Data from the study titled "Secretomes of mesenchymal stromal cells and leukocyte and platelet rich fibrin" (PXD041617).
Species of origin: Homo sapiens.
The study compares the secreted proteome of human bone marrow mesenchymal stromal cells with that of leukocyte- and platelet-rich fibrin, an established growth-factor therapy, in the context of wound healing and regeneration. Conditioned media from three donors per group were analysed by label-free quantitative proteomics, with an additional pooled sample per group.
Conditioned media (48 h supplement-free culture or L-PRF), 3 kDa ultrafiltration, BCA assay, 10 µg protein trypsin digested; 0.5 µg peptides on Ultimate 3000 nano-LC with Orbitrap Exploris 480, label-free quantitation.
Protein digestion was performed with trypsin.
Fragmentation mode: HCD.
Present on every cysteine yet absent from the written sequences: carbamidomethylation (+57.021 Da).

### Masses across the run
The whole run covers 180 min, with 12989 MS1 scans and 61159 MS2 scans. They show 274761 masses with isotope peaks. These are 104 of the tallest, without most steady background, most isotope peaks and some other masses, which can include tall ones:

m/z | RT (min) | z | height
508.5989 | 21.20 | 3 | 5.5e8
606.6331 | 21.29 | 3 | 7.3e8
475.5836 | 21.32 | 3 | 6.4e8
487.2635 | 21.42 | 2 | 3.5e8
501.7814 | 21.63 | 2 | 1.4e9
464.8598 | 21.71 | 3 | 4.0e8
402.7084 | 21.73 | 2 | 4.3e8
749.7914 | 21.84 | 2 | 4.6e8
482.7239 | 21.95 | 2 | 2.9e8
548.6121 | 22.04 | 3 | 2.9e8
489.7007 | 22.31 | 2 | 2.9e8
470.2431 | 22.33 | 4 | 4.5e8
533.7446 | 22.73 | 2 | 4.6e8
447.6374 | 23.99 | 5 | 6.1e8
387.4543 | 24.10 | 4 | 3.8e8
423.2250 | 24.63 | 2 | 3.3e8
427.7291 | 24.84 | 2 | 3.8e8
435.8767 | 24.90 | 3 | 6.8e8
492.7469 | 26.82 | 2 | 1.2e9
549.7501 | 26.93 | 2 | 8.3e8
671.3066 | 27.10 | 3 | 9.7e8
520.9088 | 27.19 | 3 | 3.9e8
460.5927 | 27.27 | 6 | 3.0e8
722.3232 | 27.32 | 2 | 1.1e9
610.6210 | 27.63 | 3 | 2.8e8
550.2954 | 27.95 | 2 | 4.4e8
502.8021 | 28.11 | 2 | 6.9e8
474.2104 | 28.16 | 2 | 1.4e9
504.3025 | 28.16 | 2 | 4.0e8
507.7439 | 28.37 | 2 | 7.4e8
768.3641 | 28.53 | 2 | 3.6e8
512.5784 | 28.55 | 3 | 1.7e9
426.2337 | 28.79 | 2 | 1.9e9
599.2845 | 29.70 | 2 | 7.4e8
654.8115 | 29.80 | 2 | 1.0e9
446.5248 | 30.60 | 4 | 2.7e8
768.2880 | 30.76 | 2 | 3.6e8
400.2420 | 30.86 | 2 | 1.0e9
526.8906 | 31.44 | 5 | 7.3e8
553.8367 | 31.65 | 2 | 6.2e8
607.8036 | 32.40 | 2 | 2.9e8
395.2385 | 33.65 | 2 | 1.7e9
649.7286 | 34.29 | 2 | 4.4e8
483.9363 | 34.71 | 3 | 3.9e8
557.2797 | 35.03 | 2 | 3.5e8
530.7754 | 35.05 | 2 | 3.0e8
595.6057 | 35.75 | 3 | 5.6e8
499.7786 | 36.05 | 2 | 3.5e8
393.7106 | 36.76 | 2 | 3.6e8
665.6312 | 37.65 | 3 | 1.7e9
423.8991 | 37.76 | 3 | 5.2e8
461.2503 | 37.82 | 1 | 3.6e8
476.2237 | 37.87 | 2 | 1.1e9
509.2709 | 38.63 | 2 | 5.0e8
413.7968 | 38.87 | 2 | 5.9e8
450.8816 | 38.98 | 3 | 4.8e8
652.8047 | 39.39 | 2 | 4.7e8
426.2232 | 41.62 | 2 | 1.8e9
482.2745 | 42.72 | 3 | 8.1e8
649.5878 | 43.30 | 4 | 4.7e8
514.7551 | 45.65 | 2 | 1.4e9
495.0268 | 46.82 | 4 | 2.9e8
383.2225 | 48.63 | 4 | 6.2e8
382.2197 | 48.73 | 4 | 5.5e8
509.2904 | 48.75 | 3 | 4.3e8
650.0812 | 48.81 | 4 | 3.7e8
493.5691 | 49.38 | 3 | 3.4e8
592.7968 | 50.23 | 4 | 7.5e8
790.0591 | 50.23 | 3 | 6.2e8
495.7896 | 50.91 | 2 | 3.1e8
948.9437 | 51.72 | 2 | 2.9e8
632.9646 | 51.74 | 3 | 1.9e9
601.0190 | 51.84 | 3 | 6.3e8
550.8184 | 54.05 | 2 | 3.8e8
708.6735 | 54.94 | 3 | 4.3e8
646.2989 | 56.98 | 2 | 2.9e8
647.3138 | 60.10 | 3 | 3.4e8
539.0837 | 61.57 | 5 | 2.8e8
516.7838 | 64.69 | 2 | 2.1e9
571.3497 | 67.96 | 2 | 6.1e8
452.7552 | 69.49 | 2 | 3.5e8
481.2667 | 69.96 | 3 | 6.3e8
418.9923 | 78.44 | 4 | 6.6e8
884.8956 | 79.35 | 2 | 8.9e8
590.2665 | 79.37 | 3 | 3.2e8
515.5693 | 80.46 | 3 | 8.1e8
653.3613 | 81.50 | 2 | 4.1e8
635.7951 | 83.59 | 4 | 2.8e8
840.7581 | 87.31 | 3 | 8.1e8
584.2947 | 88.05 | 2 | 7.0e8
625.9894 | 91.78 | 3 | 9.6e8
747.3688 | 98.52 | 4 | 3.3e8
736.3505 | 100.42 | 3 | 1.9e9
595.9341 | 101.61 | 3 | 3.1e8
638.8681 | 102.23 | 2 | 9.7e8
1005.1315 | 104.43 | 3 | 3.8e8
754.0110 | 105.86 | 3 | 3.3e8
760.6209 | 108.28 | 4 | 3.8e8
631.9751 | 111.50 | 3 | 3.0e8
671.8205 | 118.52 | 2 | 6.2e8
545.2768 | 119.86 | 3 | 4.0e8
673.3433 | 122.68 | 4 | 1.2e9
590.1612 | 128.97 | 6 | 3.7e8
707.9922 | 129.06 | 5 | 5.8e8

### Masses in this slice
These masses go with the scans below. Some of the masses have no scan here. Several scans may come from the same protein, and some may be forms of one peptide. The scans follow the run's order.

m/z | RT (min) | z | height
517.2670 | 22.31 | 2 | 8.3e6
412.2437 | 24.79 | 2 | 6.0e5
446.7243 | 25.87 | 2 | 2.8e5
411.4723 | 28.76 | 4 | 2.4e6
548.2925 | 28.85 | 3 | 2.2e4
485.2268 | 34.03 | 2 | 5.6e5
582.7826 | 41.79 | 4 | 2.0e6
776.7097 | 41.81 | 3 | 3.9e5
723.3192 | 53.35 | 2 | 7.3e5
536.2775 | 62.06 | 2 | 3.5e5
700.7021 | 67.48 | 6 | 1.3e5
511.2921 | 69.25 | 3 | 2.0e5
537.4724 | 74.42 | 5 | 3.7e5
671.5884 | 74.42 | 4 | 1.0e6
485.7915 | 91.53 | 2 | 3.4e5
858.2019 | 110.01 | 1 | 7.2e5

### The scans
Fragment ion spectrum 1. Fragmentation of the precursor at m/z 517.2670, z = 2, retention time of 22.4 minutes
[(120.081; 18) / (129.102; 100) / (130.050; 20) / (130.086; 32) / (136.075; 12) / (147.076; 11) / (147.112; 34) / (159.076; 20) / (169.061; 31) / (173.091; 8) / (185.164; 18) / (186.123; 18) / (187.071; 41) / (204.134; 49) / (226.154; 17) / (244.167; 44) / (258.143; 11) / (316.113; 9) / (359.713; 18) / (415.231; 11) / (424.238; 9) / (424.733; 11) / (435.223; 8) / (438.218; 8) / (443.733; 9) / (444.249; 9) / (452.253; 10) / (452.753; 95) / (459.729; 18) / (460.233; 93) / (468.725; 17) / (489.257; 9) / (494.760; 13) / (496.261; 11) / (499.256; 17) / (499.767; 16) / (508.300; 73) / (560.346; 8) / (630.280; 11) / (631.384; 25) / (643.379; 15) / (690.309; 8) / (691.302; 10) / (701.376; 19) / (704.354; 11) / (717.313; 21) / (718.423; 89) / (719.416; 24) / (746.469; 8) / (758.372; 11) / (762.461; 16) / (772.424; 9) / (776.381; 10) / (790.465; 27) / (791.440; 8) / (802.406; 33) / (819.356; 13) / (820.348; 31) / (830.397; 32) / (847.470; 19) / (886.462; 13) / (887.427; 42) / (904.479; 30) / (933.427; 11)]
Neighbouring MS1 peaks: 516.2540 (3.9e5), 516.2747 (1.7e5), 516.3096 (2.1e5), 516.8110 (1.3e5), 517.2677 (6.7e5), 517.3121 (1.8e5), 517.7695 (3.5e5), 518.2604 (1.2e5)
Likeliest peptide: [Acetyl]-SGESARSLGK, 0.99
Source protein: Glutathione S-transferase omega-1 (GSTO1, P78417)
Interpreted peaks:
y1: 147.112
y2: 204.134
y5: 560.346
y6: 631.384
y7: 718.423
y7(2+): 359.713
y8: 847.470
y8(2+): 424.238
y9: 904.479
y9(2+): 452.753
b1: 130.050
b2: 187.071
b3: 316.113
b6: 630.280
b7: 717.313
b8: 830.397
b9: 887.427
y1-H2O: 129.102
y1-NH3: 130.086
y2-H2O: 186.123
y8-H2O(2+): 415.231
y9-H2O: 886.462
y9-H2O(2+): 443.733
b2-H2O: 169.061
a2: 159.076
a8: 802.406
int. SLG: 258.143

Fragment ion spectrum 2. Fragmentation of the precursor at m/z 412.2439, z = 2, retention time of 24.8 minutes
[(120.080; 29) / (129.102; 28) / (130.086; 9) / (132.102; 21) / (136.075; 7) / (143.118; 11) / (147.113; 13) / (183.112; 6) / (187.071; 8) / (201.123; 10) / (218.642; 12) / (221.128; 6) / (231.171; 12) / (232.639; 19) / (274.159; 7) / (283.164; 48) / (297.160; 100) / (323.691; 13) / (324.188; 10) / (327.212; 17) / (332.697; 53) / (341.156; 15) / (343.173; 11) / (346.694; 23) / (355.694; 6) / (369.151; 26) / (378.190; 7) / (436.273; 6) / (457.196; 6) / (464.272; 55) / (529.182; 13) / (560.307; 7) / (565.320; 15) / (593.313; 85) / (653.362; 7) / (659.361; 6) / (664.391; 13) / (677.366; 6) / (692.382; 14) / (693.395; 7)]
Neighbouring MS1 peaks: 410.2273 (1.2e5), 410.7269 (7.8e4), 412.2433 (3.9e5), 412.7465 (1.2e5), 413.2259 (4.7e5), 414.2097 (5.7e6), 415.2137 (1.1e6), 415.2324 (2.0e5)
Likeliest peptide: GIRHEVI, 0.95
Source protein: Glutathione S-transferase omega-1 (GSTO1, P78417) (or a close relative)
Interpreted peaks:
y1: 132.102
y2: 231.171
b3: 327.212
b4: 464.272
b4(2+): 232.639
b5: 593.313
b5(2+): 297.160
b6: 692.382
b6(2+): 346.694
a2: 143.118
a4: 436.273
a5: 565.320
a6: 664.391

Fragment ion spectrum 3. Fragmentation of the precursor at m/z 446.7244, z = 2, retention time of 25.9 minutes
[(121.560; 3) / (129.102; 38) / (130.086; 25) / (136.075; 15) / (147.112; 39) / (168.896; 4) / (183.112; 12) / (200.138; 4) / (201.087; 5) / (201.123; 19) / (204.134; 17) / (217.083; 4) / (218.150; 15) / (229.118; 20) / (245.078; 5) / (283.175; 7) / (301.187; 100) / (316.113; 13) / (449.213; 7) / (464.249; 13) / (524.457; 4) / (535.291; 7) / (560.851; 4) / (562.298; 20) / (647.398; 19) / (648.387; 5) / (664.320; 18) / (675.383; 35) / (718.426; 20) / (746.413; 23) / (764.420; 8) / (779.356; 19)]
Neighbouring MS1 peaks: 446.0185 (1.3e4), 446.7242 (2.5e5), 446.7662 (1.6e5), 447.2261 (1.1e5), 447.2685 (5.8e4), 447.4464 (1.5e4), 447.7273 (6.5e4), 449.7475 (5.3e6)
Likeliest peptide: LDEAYPGK, 0.99
Source protein: Glutathione S-transferase omega-1 (GSTO1, P78417)
Interpreted peaks:
y1: 147.112
y2: 204.134
y3: 301.187
y4: 464.249
y5: 535.291
y7: 779.356
b2: 229.118
y1-H2O: 129.102
y1-NH3: 130.086
y3-H2O: 283.175
a2: 201.123
int. EA: 201.087
int. DE-CO: 217.083
int. DE: 245.078
int. DEA: 316.113
imm Y: 136.075

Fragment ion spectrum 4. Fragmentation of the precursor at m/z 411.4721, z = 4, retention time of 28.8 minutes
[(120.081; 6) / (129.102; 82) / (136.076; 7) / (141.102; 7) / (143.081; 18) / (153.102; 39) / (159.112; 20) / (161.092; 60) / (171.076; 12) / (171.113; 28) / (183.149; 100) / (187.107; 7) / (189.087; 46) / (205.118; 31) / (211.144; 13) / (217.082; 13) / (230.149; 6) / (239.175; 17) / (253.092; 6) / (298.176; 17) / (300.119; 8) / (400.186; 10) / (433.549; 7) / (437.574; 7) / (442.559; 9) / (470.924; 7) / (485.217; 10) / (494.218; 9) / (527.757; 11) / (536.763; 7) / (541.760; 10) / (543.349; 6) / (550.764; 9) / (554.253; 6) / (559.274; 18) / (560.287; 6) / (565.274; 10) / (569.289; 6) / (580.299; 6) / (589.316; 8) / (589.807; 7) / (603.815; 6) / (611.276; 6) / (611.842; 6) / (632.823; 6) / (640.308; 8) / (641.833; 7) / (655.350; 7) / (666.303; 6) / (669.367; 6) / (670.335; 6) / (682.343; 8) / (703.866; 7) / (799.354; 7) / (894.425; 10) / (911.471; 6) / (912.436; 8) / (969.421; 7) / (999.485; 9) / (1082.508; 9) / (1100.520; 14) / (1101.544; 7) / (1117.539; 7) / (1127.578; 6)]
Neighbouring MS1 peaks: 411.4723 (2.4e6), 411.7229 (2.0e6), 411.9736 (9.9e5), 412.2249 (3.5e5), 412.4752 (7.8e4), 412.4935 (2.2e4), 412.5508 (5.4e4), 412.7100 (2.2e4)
Likeliest peptide: TSETKHDTSLKPISV, 0.85; alternatively something else, 0.15
Source protein: Carbonic anhydrase 1 (CA1, P00915)
Interpreted peaks:
y2: 205.118
y5: 543.349
b2: 189.087
b7: 799.354
b7(2+): 400.186
b9(2+): 494.218
b10: 1100.520
b10(2+): 550.764
b12(3+): 442.559
y2-H2O: 187.107
b2-H2O: 171.076
b3-H2O: 300.119
b9-H2O: 969.421
b9-H2O(2+): 485.217
b10-H2O: 1082.508
b10-H2O(2+): 541.760
a2: 161.092
int. PIS: 298.176

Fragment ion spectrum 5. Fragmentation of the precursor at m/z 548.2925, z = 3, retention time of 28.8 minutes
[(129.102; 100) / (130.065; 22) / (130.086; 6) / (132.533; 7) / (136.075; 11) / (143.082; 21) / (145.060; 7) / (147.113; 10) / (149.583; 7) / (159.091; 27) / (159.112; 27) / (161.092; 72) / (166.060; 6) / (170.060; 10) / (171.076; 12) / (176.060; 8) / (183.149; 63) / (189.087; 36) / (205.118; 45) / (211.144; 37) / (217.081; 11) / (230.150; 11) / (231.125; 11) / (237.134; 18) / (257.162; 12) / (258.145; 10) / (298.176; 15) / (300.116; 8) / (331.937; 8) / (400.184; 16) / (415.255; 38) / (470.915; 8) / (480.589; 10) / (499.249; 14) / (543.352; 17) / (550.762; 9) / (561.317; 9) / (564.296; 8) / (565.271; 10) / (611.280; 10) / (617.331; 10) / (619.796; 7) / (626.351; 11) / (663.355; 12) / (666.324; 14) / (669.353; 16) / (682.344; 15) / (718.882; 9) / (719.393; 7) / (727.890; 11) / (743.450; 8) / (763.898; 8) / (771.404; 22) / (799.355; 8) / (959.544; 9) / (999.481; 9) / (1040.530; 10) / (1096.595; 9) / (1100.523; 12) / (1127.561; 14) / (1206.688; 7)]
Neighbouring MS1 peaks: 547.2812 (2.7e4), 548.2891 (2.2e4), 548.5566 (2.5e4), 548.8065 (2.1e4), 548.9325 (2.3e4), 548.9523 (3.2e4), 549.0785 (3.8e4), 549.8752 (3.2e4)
The same neutral mass as scan 4, in a different charge state and at about the same time. The peaks in common include that scan's b2, b7, b7(2+), b10, b10(2+), y2 and y5.
Likeliest peptide: TSETKHDTSLKPISV, 0.99
Source protein: Carbonic anhydrase 1 (CA1, P00915)
Interpreted peaks:
y2: 205.118
y4: 415.255
y5: 543.352
y9: 959.544
y10: 1096.595
y13(2+): 727.890
y14(2+): 771.404
b2: 189.087
b7: 799.355
b7(2+): 400.184
b10: 1100.523
b10(2+): 550.762
y11-H2O: 1206.688
y13-H2O(2+): 718.882
y13-NH3(2+): 719.393
b2-H2O: 171.076
b3-H2O: 300.116
b6-H2O: 666.324
a2: 161.092
int. PIS: 298.176

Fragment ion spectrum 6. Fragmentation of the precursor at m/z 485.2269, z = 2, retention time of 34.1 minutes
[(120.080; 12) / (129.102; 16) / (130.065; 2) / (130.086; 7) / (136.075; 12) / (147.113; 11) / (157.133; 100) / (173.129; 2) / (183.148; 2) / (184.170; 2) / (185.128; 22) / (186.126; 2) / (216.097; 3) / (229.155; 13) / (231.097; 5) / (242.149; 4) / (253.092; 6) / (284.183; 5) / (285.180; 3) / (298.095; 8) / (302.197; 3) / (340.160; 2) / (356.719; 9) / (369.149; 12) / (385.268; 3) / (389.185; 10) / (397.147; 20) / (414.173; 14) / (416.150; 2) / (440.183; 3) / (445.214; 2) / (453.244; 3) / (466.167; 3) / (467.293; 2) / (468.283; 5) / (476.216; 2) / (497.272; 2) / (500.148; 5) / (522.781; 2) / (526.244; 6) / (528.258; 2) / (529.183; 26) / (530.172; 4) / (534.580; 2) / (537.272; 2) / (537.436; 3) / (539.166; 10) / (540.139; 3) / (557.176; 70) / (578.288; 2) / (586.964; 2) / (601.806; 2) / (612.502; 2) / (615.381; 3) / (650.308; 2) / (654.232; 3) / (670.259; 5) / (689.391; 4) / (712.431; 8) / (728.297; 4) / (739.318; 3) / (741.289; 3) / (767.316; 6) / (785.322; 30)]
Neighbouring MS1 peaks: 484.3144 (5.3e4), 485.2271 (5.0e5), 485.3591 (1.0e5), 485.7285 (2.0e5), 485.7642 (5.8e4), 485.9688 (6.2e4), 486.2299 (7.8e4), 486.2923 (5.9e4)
Likeliest peptide: ALGSDHCPI, 0.98
Source protein: DNA repair nuclease/redox regulator APEX1 (APEX1, P27695)
Interpreted peaks:
y2: 229.155
y3: 389.185
y4: 526.244
y6: 728.297
y7: 785.322
b2: 185.128
b3: 242.149
b7: 741.289
y7-H2O: 767.316
a2: 157.133
prec-H2O(2+): 476.216
int. GSDH: 397.147

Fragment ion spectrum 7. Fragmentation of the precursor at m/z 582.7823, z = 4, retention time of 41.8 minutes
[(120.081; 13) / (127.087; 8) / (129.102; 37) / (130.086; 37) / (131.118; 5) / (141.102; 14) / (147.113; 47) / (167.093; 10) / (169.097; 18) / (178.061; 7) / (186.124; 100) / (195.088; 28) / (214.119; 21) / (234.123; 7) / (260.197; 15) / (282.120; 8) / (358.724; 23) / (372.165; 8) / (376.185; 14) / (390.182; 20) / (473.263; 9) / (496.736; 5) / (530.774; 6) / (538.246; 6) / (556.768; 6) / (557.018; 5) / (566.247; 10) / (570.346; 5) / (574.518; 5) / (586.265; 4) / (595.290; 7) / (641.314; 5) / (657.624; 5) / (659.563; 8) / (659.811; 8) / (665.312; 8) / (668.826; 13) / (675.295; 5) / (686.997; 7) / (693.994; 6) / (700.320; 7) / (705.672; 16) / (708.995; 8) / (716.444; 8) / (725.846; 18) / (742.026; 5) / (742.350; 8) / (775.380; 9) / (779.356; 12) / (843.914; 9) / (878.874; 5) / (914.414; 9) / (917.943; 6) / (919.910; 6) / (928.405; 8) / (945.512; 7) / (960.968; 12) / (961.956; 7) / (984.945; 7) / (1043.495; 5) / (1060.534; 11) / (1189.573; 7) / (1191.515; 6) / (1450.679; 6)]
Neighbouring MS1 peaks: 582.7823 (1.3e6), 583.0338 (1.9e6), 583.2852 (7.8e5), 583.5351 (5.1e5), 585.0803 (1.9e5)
Likeliest peptide: NVGHSFHVNFEDNDNRSVLK, 0.99
Source protein: Carbonic anhydrase 1 (CA1, P00915)
Interpreted peaks:
y1: 147.113
y2: 260.197
y6: 716.444
y6(2+): 358.724
y8: 945.512
y8(2+): 473.263
y9: 1060.534
y9(2+): 530.774
y10: 1189.573
y10(2+): 595.290
y11(2+): 668.826
y12: 1450.679
y12(2+): 725.846
y13(2+): 775.380
y14(2+): 843.914
y16(2+): 960.968
y18(3+): 705.672
b2: 214.119
b7: 779.356
b7(2+): 390.182
b9(2+): 496.736
y1-H2O: 129.102
y1-NH3: 130.086
y9-NH3: 1043.495
y11-H2O(2+): 659.811
a2: 186.124
int. GH-CO: 167.093
int. GH: 195.088
int. GHS: 282.120
int. HSF: 372.165
imm F: 120.081

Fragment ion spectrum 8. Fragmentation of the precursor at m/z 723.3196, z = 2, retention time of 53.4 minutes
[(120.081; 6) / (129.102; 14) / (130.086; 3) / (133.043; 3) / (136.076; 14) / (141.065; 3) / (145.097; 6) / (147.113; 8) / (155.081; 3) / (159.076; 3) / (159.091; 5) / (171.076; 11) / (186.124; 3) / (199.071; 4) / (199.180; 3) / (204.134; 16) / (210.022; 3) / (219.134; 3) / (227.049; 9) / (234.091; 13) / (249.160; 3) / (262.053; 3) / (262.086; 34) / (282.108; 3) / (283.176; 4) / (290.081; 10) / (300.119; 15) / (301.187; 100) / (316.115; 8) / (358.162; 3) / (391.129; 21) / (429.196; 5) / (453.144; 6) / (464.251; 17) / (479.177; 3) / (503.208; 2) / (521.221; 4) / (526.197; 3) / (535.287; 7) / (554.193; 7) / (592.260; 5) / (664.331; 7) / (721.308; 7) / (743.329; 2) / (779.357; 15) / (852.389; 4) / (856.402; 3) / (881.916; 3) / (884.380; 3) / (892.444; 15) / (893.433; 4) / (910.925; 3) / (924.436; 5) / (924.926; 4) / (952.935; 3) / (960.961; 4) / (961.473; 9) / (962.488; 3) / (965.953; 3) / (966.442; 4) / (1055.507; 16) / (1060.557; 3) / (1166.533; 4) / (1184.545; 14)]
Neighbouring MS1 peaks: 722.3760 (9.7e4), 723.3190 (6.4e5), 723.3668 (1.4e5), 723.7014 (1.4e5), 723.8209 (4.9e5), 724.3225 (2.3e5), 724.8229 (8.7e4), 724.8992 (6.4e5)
Compared with scan 3, this peptide measures about 553.19 Da heavier. Recurring here: scan 3's y1, y2, y3, y4, y5 and y7.
Likeliest peptide: TCEYLDEAYPGK, 0.99
Source protein: Glutathione S-transferase omega-1 (GSTO1, P78417)
Interpreted peaks:
y1: 147.113
y2: 204.134
y3: 301.187
y4: 464.251
y5: 535.287
y6: 664.331
y7: 779.357
y8: 892.444
y9: 1055.507
y10: 1184.545
b2: 262.086
b3: 391.129
b4: 554.193
y1-H2O: 129.102
y1-NH3: 130.086
y2-H2O: 186.124
y3-H2O: 283.176
y10-H2O: 1166.533
a2: 234.091
a4: 526.197
int. PG: 155.081
int. CE: 290.081
int. DEA: 316.115
int. LDE: 358.162
int. LDEA: 429.196
int. CEY: 453.144
int. DEAY: 479.177
int. EYLD: 521.221
imm C(cam): 133.043
imm Y: 136.076

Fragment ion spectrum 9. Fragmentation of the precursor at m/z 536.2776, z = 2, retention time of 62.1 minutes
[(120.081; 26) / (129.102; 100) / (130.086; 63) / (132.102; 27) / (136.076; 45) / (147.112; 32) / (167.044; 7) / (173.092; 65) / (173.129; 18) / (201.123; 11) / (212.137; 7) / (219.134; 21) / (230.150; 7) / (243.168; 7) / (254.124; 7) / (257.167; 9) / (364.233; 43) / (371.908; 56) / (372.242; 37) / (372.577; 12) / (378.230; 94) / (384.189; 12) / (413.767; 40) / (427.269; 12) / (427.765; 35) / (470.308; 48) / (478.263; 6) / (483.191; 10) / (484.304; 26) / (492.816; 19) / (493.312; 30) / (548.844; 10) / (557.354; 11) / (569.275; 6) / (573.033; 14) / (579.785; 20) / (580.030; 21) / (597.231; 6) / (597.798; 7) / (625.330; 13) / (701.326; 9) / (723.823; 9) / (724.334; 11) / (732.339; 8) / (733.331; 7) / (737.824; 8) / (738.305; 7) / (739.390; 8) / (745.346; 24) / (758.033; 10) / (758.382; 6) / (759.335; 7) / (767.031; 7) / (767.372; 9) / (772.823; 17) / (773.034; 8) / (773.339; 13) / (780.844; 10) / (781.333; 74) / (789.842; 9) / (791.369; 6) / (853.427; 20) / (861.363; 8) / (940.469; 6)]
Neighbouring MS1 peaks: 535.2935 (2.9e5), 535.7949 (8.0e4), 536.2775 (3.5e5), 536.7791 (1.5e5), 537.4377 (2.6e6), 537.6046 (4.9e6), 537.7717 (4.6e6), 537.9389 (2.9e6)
Likeliest peptide: KTTFFGGNSI, 0.85; alternatively something else, 0.15
Source protein: Glutathione S-transferase omega-1 (GSTO1, P78417)
Interpreted peaks:
y1: 132.102
y2: 219.134
b2: 230.150
b4: 478.263
b5: 625.330
b7: 739.390
b8: 853.427
b9: 940.469
y2-H2O: 201.123
y7-NH3: 724.334
b2-H2O: 212.137
imm F: 120.081

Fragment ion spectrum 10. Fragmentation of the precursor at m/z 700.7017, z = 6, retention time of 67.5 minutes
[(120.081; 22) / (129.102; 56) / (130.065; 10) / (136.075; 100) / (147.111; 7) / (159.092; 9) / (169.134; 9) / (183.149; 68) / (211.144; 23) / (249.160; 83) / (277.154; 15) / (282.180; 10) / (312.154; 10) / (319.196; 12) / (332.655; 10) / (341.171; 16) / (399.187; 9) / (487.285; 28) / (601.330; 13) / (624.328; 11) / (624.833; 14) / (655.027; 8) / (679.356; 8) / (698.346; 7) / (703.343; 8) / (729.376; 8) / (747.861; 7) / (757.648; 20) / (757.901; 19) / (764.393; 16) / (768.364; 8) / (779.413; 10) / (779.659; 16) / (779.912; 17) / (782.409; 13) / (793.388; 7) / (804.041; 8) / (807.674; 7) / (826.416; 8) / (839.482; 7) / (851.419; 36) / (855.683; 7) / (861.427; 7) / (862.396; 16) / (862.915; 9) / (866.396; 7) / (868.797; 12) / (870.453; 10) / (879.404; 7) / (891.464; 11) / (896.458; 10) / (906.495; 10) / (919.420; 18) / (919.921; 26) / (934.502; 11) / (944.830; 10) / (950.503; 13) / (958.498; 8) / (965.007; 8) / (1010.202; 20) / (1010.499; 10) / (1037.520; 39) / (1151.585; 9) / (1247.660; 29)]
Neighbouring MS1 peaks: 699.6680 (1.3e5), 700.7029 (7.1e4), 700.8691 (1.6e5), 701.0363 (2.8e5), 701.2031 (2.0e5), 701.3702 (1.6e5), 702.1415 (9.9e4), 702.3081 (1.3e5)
Likeliest peptide: LYPIANGNNQSPVDIKTSETKHDTSLKPISVSYNPATAK, 0.90
Source protein: Carbonic anhydrase 1 (CA1, P00915)
Interpreted peaks:
y1: 147.111
y3: 319.196
y6: 601.330
y7: 764.393
y8: 851.419
y9: 950.503
y10: 1037.520
y12: 1247.660
y12(2+): 624.328
y18(2+): 965.007
b2: 277.154
b4: 487.285
y1-H2O: 129.102
b8-NH3: 826.416
a2: 249.160
int. PIA: 282.180
int. PVD: 312.154
int. SPVD: 399.187
imm Y: 136.075
y12(2+) 13C: 624.833

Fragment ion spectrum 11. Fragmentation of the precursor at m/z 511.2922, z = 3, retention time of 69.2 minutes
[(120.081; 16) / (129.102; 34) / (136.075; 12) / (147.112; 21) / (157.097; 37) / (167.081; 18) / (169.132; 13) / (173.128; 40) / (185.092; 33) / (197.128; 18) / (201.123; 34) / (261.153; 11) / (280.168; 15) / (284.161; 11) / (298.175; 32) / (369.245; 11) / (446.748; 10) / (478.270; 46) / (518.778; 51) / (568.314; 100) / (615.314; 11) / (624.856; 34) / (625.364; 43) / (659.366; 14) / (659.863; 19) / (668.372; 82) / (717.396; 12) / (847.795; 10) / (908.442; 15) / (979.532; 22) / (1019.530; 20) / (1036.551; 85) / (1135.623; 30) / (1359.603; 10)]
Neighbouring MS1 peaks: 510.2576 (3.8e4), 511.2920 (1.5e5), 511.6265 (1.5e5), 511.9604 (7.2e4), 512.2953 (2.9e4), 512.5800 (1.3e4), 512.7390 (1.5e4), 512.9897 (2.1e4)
Likeliest peptide: VPSLVGSFIRSQNK, 0.99
Source protein: Glutathione S-transferase omega-1 (GSTO1, P78417)
Interpreted peaks:
y1: 147.112
y2: 261.153
y7(2+): 446.748
y8: 979.532
y9: 1036.551
y9(2+): 518.778
y10: 1135.623
y10(2+): 568.314
y11(2+): 624.856
y12(2+): 668.372
y13(3+): 478.270
b2: 197.128
b3: 284.161
y1-H2O: 129.102
y5-NH3: 615.314
y9-NH3: 1019.530
y12-H2O(2+): 659.366
y12-NH3(2+): 659.863
a2: 169.132
int. VG: 157.097
int. PS-H2O: 167.081
int. SL-CO: 173.128
int. PS: 185.092
int. SL: 201.123
int. PSL-H2O: 280.168
int. PSL: 298.175
imm F: 120.081

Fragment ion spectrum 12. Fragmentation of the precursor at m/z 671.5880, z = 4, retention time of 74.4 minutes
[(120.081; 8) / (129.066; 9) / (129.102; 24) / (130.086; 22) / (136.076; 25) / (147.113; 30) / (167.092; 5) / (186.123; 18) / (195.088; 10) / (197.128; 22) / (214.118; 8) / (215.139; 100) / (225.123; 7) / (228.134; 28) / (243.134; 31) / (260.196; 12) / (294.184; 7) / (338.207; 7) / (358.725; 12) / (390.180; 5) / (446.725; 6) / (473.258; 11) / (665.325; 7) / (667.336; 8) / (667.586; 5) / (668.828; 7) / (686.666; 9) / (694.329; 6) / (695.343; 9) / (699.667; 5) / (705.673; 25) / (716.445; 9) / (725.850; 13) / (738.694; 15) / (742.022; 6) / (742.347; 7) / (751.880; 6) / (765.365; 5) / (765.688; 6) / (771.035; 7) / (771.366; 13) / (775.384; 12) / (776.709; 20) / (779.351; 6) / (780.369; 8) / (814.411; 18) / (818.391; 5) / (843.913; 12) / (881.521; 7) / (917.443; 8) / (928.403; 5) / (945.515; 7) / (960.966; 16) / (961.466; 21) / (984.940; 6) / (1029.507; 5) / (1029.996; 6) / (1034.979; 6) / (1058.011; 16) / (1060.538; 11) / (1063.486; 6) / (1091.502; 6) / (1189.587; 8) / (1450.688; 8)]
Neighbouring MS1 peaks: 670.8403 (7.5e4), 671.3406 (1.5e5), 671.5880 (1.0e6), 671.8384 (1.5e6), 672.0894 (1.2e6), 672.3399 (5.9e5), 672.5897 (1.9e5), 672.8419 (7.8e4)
Against scan 7, this peptide measures about 355.22 Da heavier. The peaks in common include scan 7's y10, y11(2+), y12, y12(2+), y13(2+), y14(2+), y16(2+) and y18(3+).
Likeliest peptide: EIINVGHSFHVNFEDNDNRSVLK, 0.99
Source protein: Carbonic anhydrase 1 (CA1, P00915)
Interpreted peaks:
y1: 147.113
y2: 260.196
y6: 716.445
y6(2+): 358.725
y8: 945.515
y8(2+): 473.258
y9: 1060.538
y10: 1189.587
y11(2+): 668.828
y12: 1450.688
y12(2+): 725.850
y13(2+): 775.384
y14(2+): 843.913
y15(2+): 917.443
y16(2+): 960.966
y17(3+): 686.666
y18(2+): 1058.011
y18(3+): 705.673
y19(3+): 738.694
y20(3+): 776.709
y21(3+): 814.411
b2: 243.134
y1-H2O: 129.102
y1-NH3: 130.086
b2-H2O: 225.123
b3-H2O: 338.207
a2: 215.139
prec-NH3(4+): 667.336
int. GH-CO: 167.092
int. NV-CO: 186.123
int. GH: 195.088
int. NV: 214.118
int. IN: 228.134
imm F: 120.081
prec-NH3(4+) 13C: 667.586
y16(2+) 13C: 961.466

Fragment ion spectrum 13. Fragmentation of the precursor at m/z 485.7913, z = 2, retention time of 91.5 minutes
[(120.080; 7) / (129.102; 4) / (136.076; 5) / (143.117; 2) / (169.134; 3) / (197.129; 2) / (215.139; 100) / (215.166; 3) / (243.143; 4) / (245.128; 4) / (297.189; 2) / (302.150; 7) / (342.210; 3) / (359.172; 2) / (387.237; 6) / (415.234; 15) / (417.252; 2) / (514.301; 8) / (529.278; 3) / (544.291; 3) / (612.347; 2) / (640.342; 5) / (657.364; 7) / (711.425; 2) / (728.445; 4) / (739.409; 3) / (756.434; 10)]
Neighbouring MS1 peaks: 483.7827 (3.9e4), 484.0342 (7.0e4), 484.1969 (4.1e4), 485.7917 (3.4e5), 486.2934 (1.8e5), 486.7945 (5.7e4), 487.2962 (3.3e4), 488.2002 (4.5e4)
Likeliest peptide: KNPFGLVPV, 0.98
Source protein: Glutathione S-transferase omega-1 (GSTO1, P78417)
Interpreted peaks:
y2: 215.139
y7: 728.445
b2: 243.143
b5: 544.291
b6: 657.364
b7: 756.434
y2-H2O: 197.129
b6-NH3: 640.342
b7-NH3: 739.409
int. PF: 245.128
int. PFG: 302.150
int. NPF: 359.172
int. PFGL: 415.234
int. PFGLV: 514.301
imm F: 120.080

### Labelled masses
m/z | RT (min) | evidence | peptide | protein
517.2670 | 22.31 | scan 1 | [Acetyl]-SGESARSLGK | GSTO1
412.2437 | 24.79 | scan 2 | GIRHEVI | GSTO1 (or a close relative)
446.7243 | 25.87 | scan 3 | LDEAYPGK | GSTO1
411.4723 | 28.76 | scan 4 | TSETKHDTSLKPISV | CA1
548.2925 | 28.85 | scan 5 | TSETKHDTSLKPISV | CA1
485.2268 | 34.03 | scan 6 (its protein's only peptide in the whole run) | ALGSDHCPI | APEX1 (rests on one peptide)
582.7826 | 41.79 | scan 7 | NVGHSFHVNFEDNDNRSVLK | CA1
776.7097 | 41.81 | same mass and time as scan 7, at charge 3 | NVGHSFHVNFEDNDNRSVLK | CA1
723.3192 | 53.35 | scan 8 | TCEYLDEAYPGK | GSTO1
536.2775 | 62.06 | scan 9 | KTTFFGGNSI | GSTO1
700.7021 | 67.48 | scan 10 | LYPIANGNNQSPVDIKTSETKHDTSLKPISVSYNPATAK | CA1
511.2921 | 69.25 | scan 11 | VPSLVGSFIRSQNK | GSTO1
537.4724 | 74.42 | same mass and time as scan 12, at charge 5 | EIINVGHSFHVNFEDNDNRSVLK | CA1
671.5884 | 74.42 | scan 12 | EIINVGHSFHVNFEDNDNRSVLK | CA1
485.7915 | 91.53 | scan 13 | KNPFGLVPV | GSTO1
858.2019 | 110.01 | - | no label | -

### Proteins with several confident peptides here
- Scans 1, 2, 3, 8, 9, 11 and 13: 7 peptides of Glutathione S-transferase omega-1 (GSTO1, P78417). These scans cover residues 2-11, 46-52, 66-74, 89-100, 123-136 and 161-170 of its 241 residues. 1 of the peptides could also come from a close relative.
- Scans 4, 5, 7, 10 and 12: 4 peptides of Carbonic anhydrase 1 (CA1, P00915). These scans cover residues 20-81 of its 261 residues.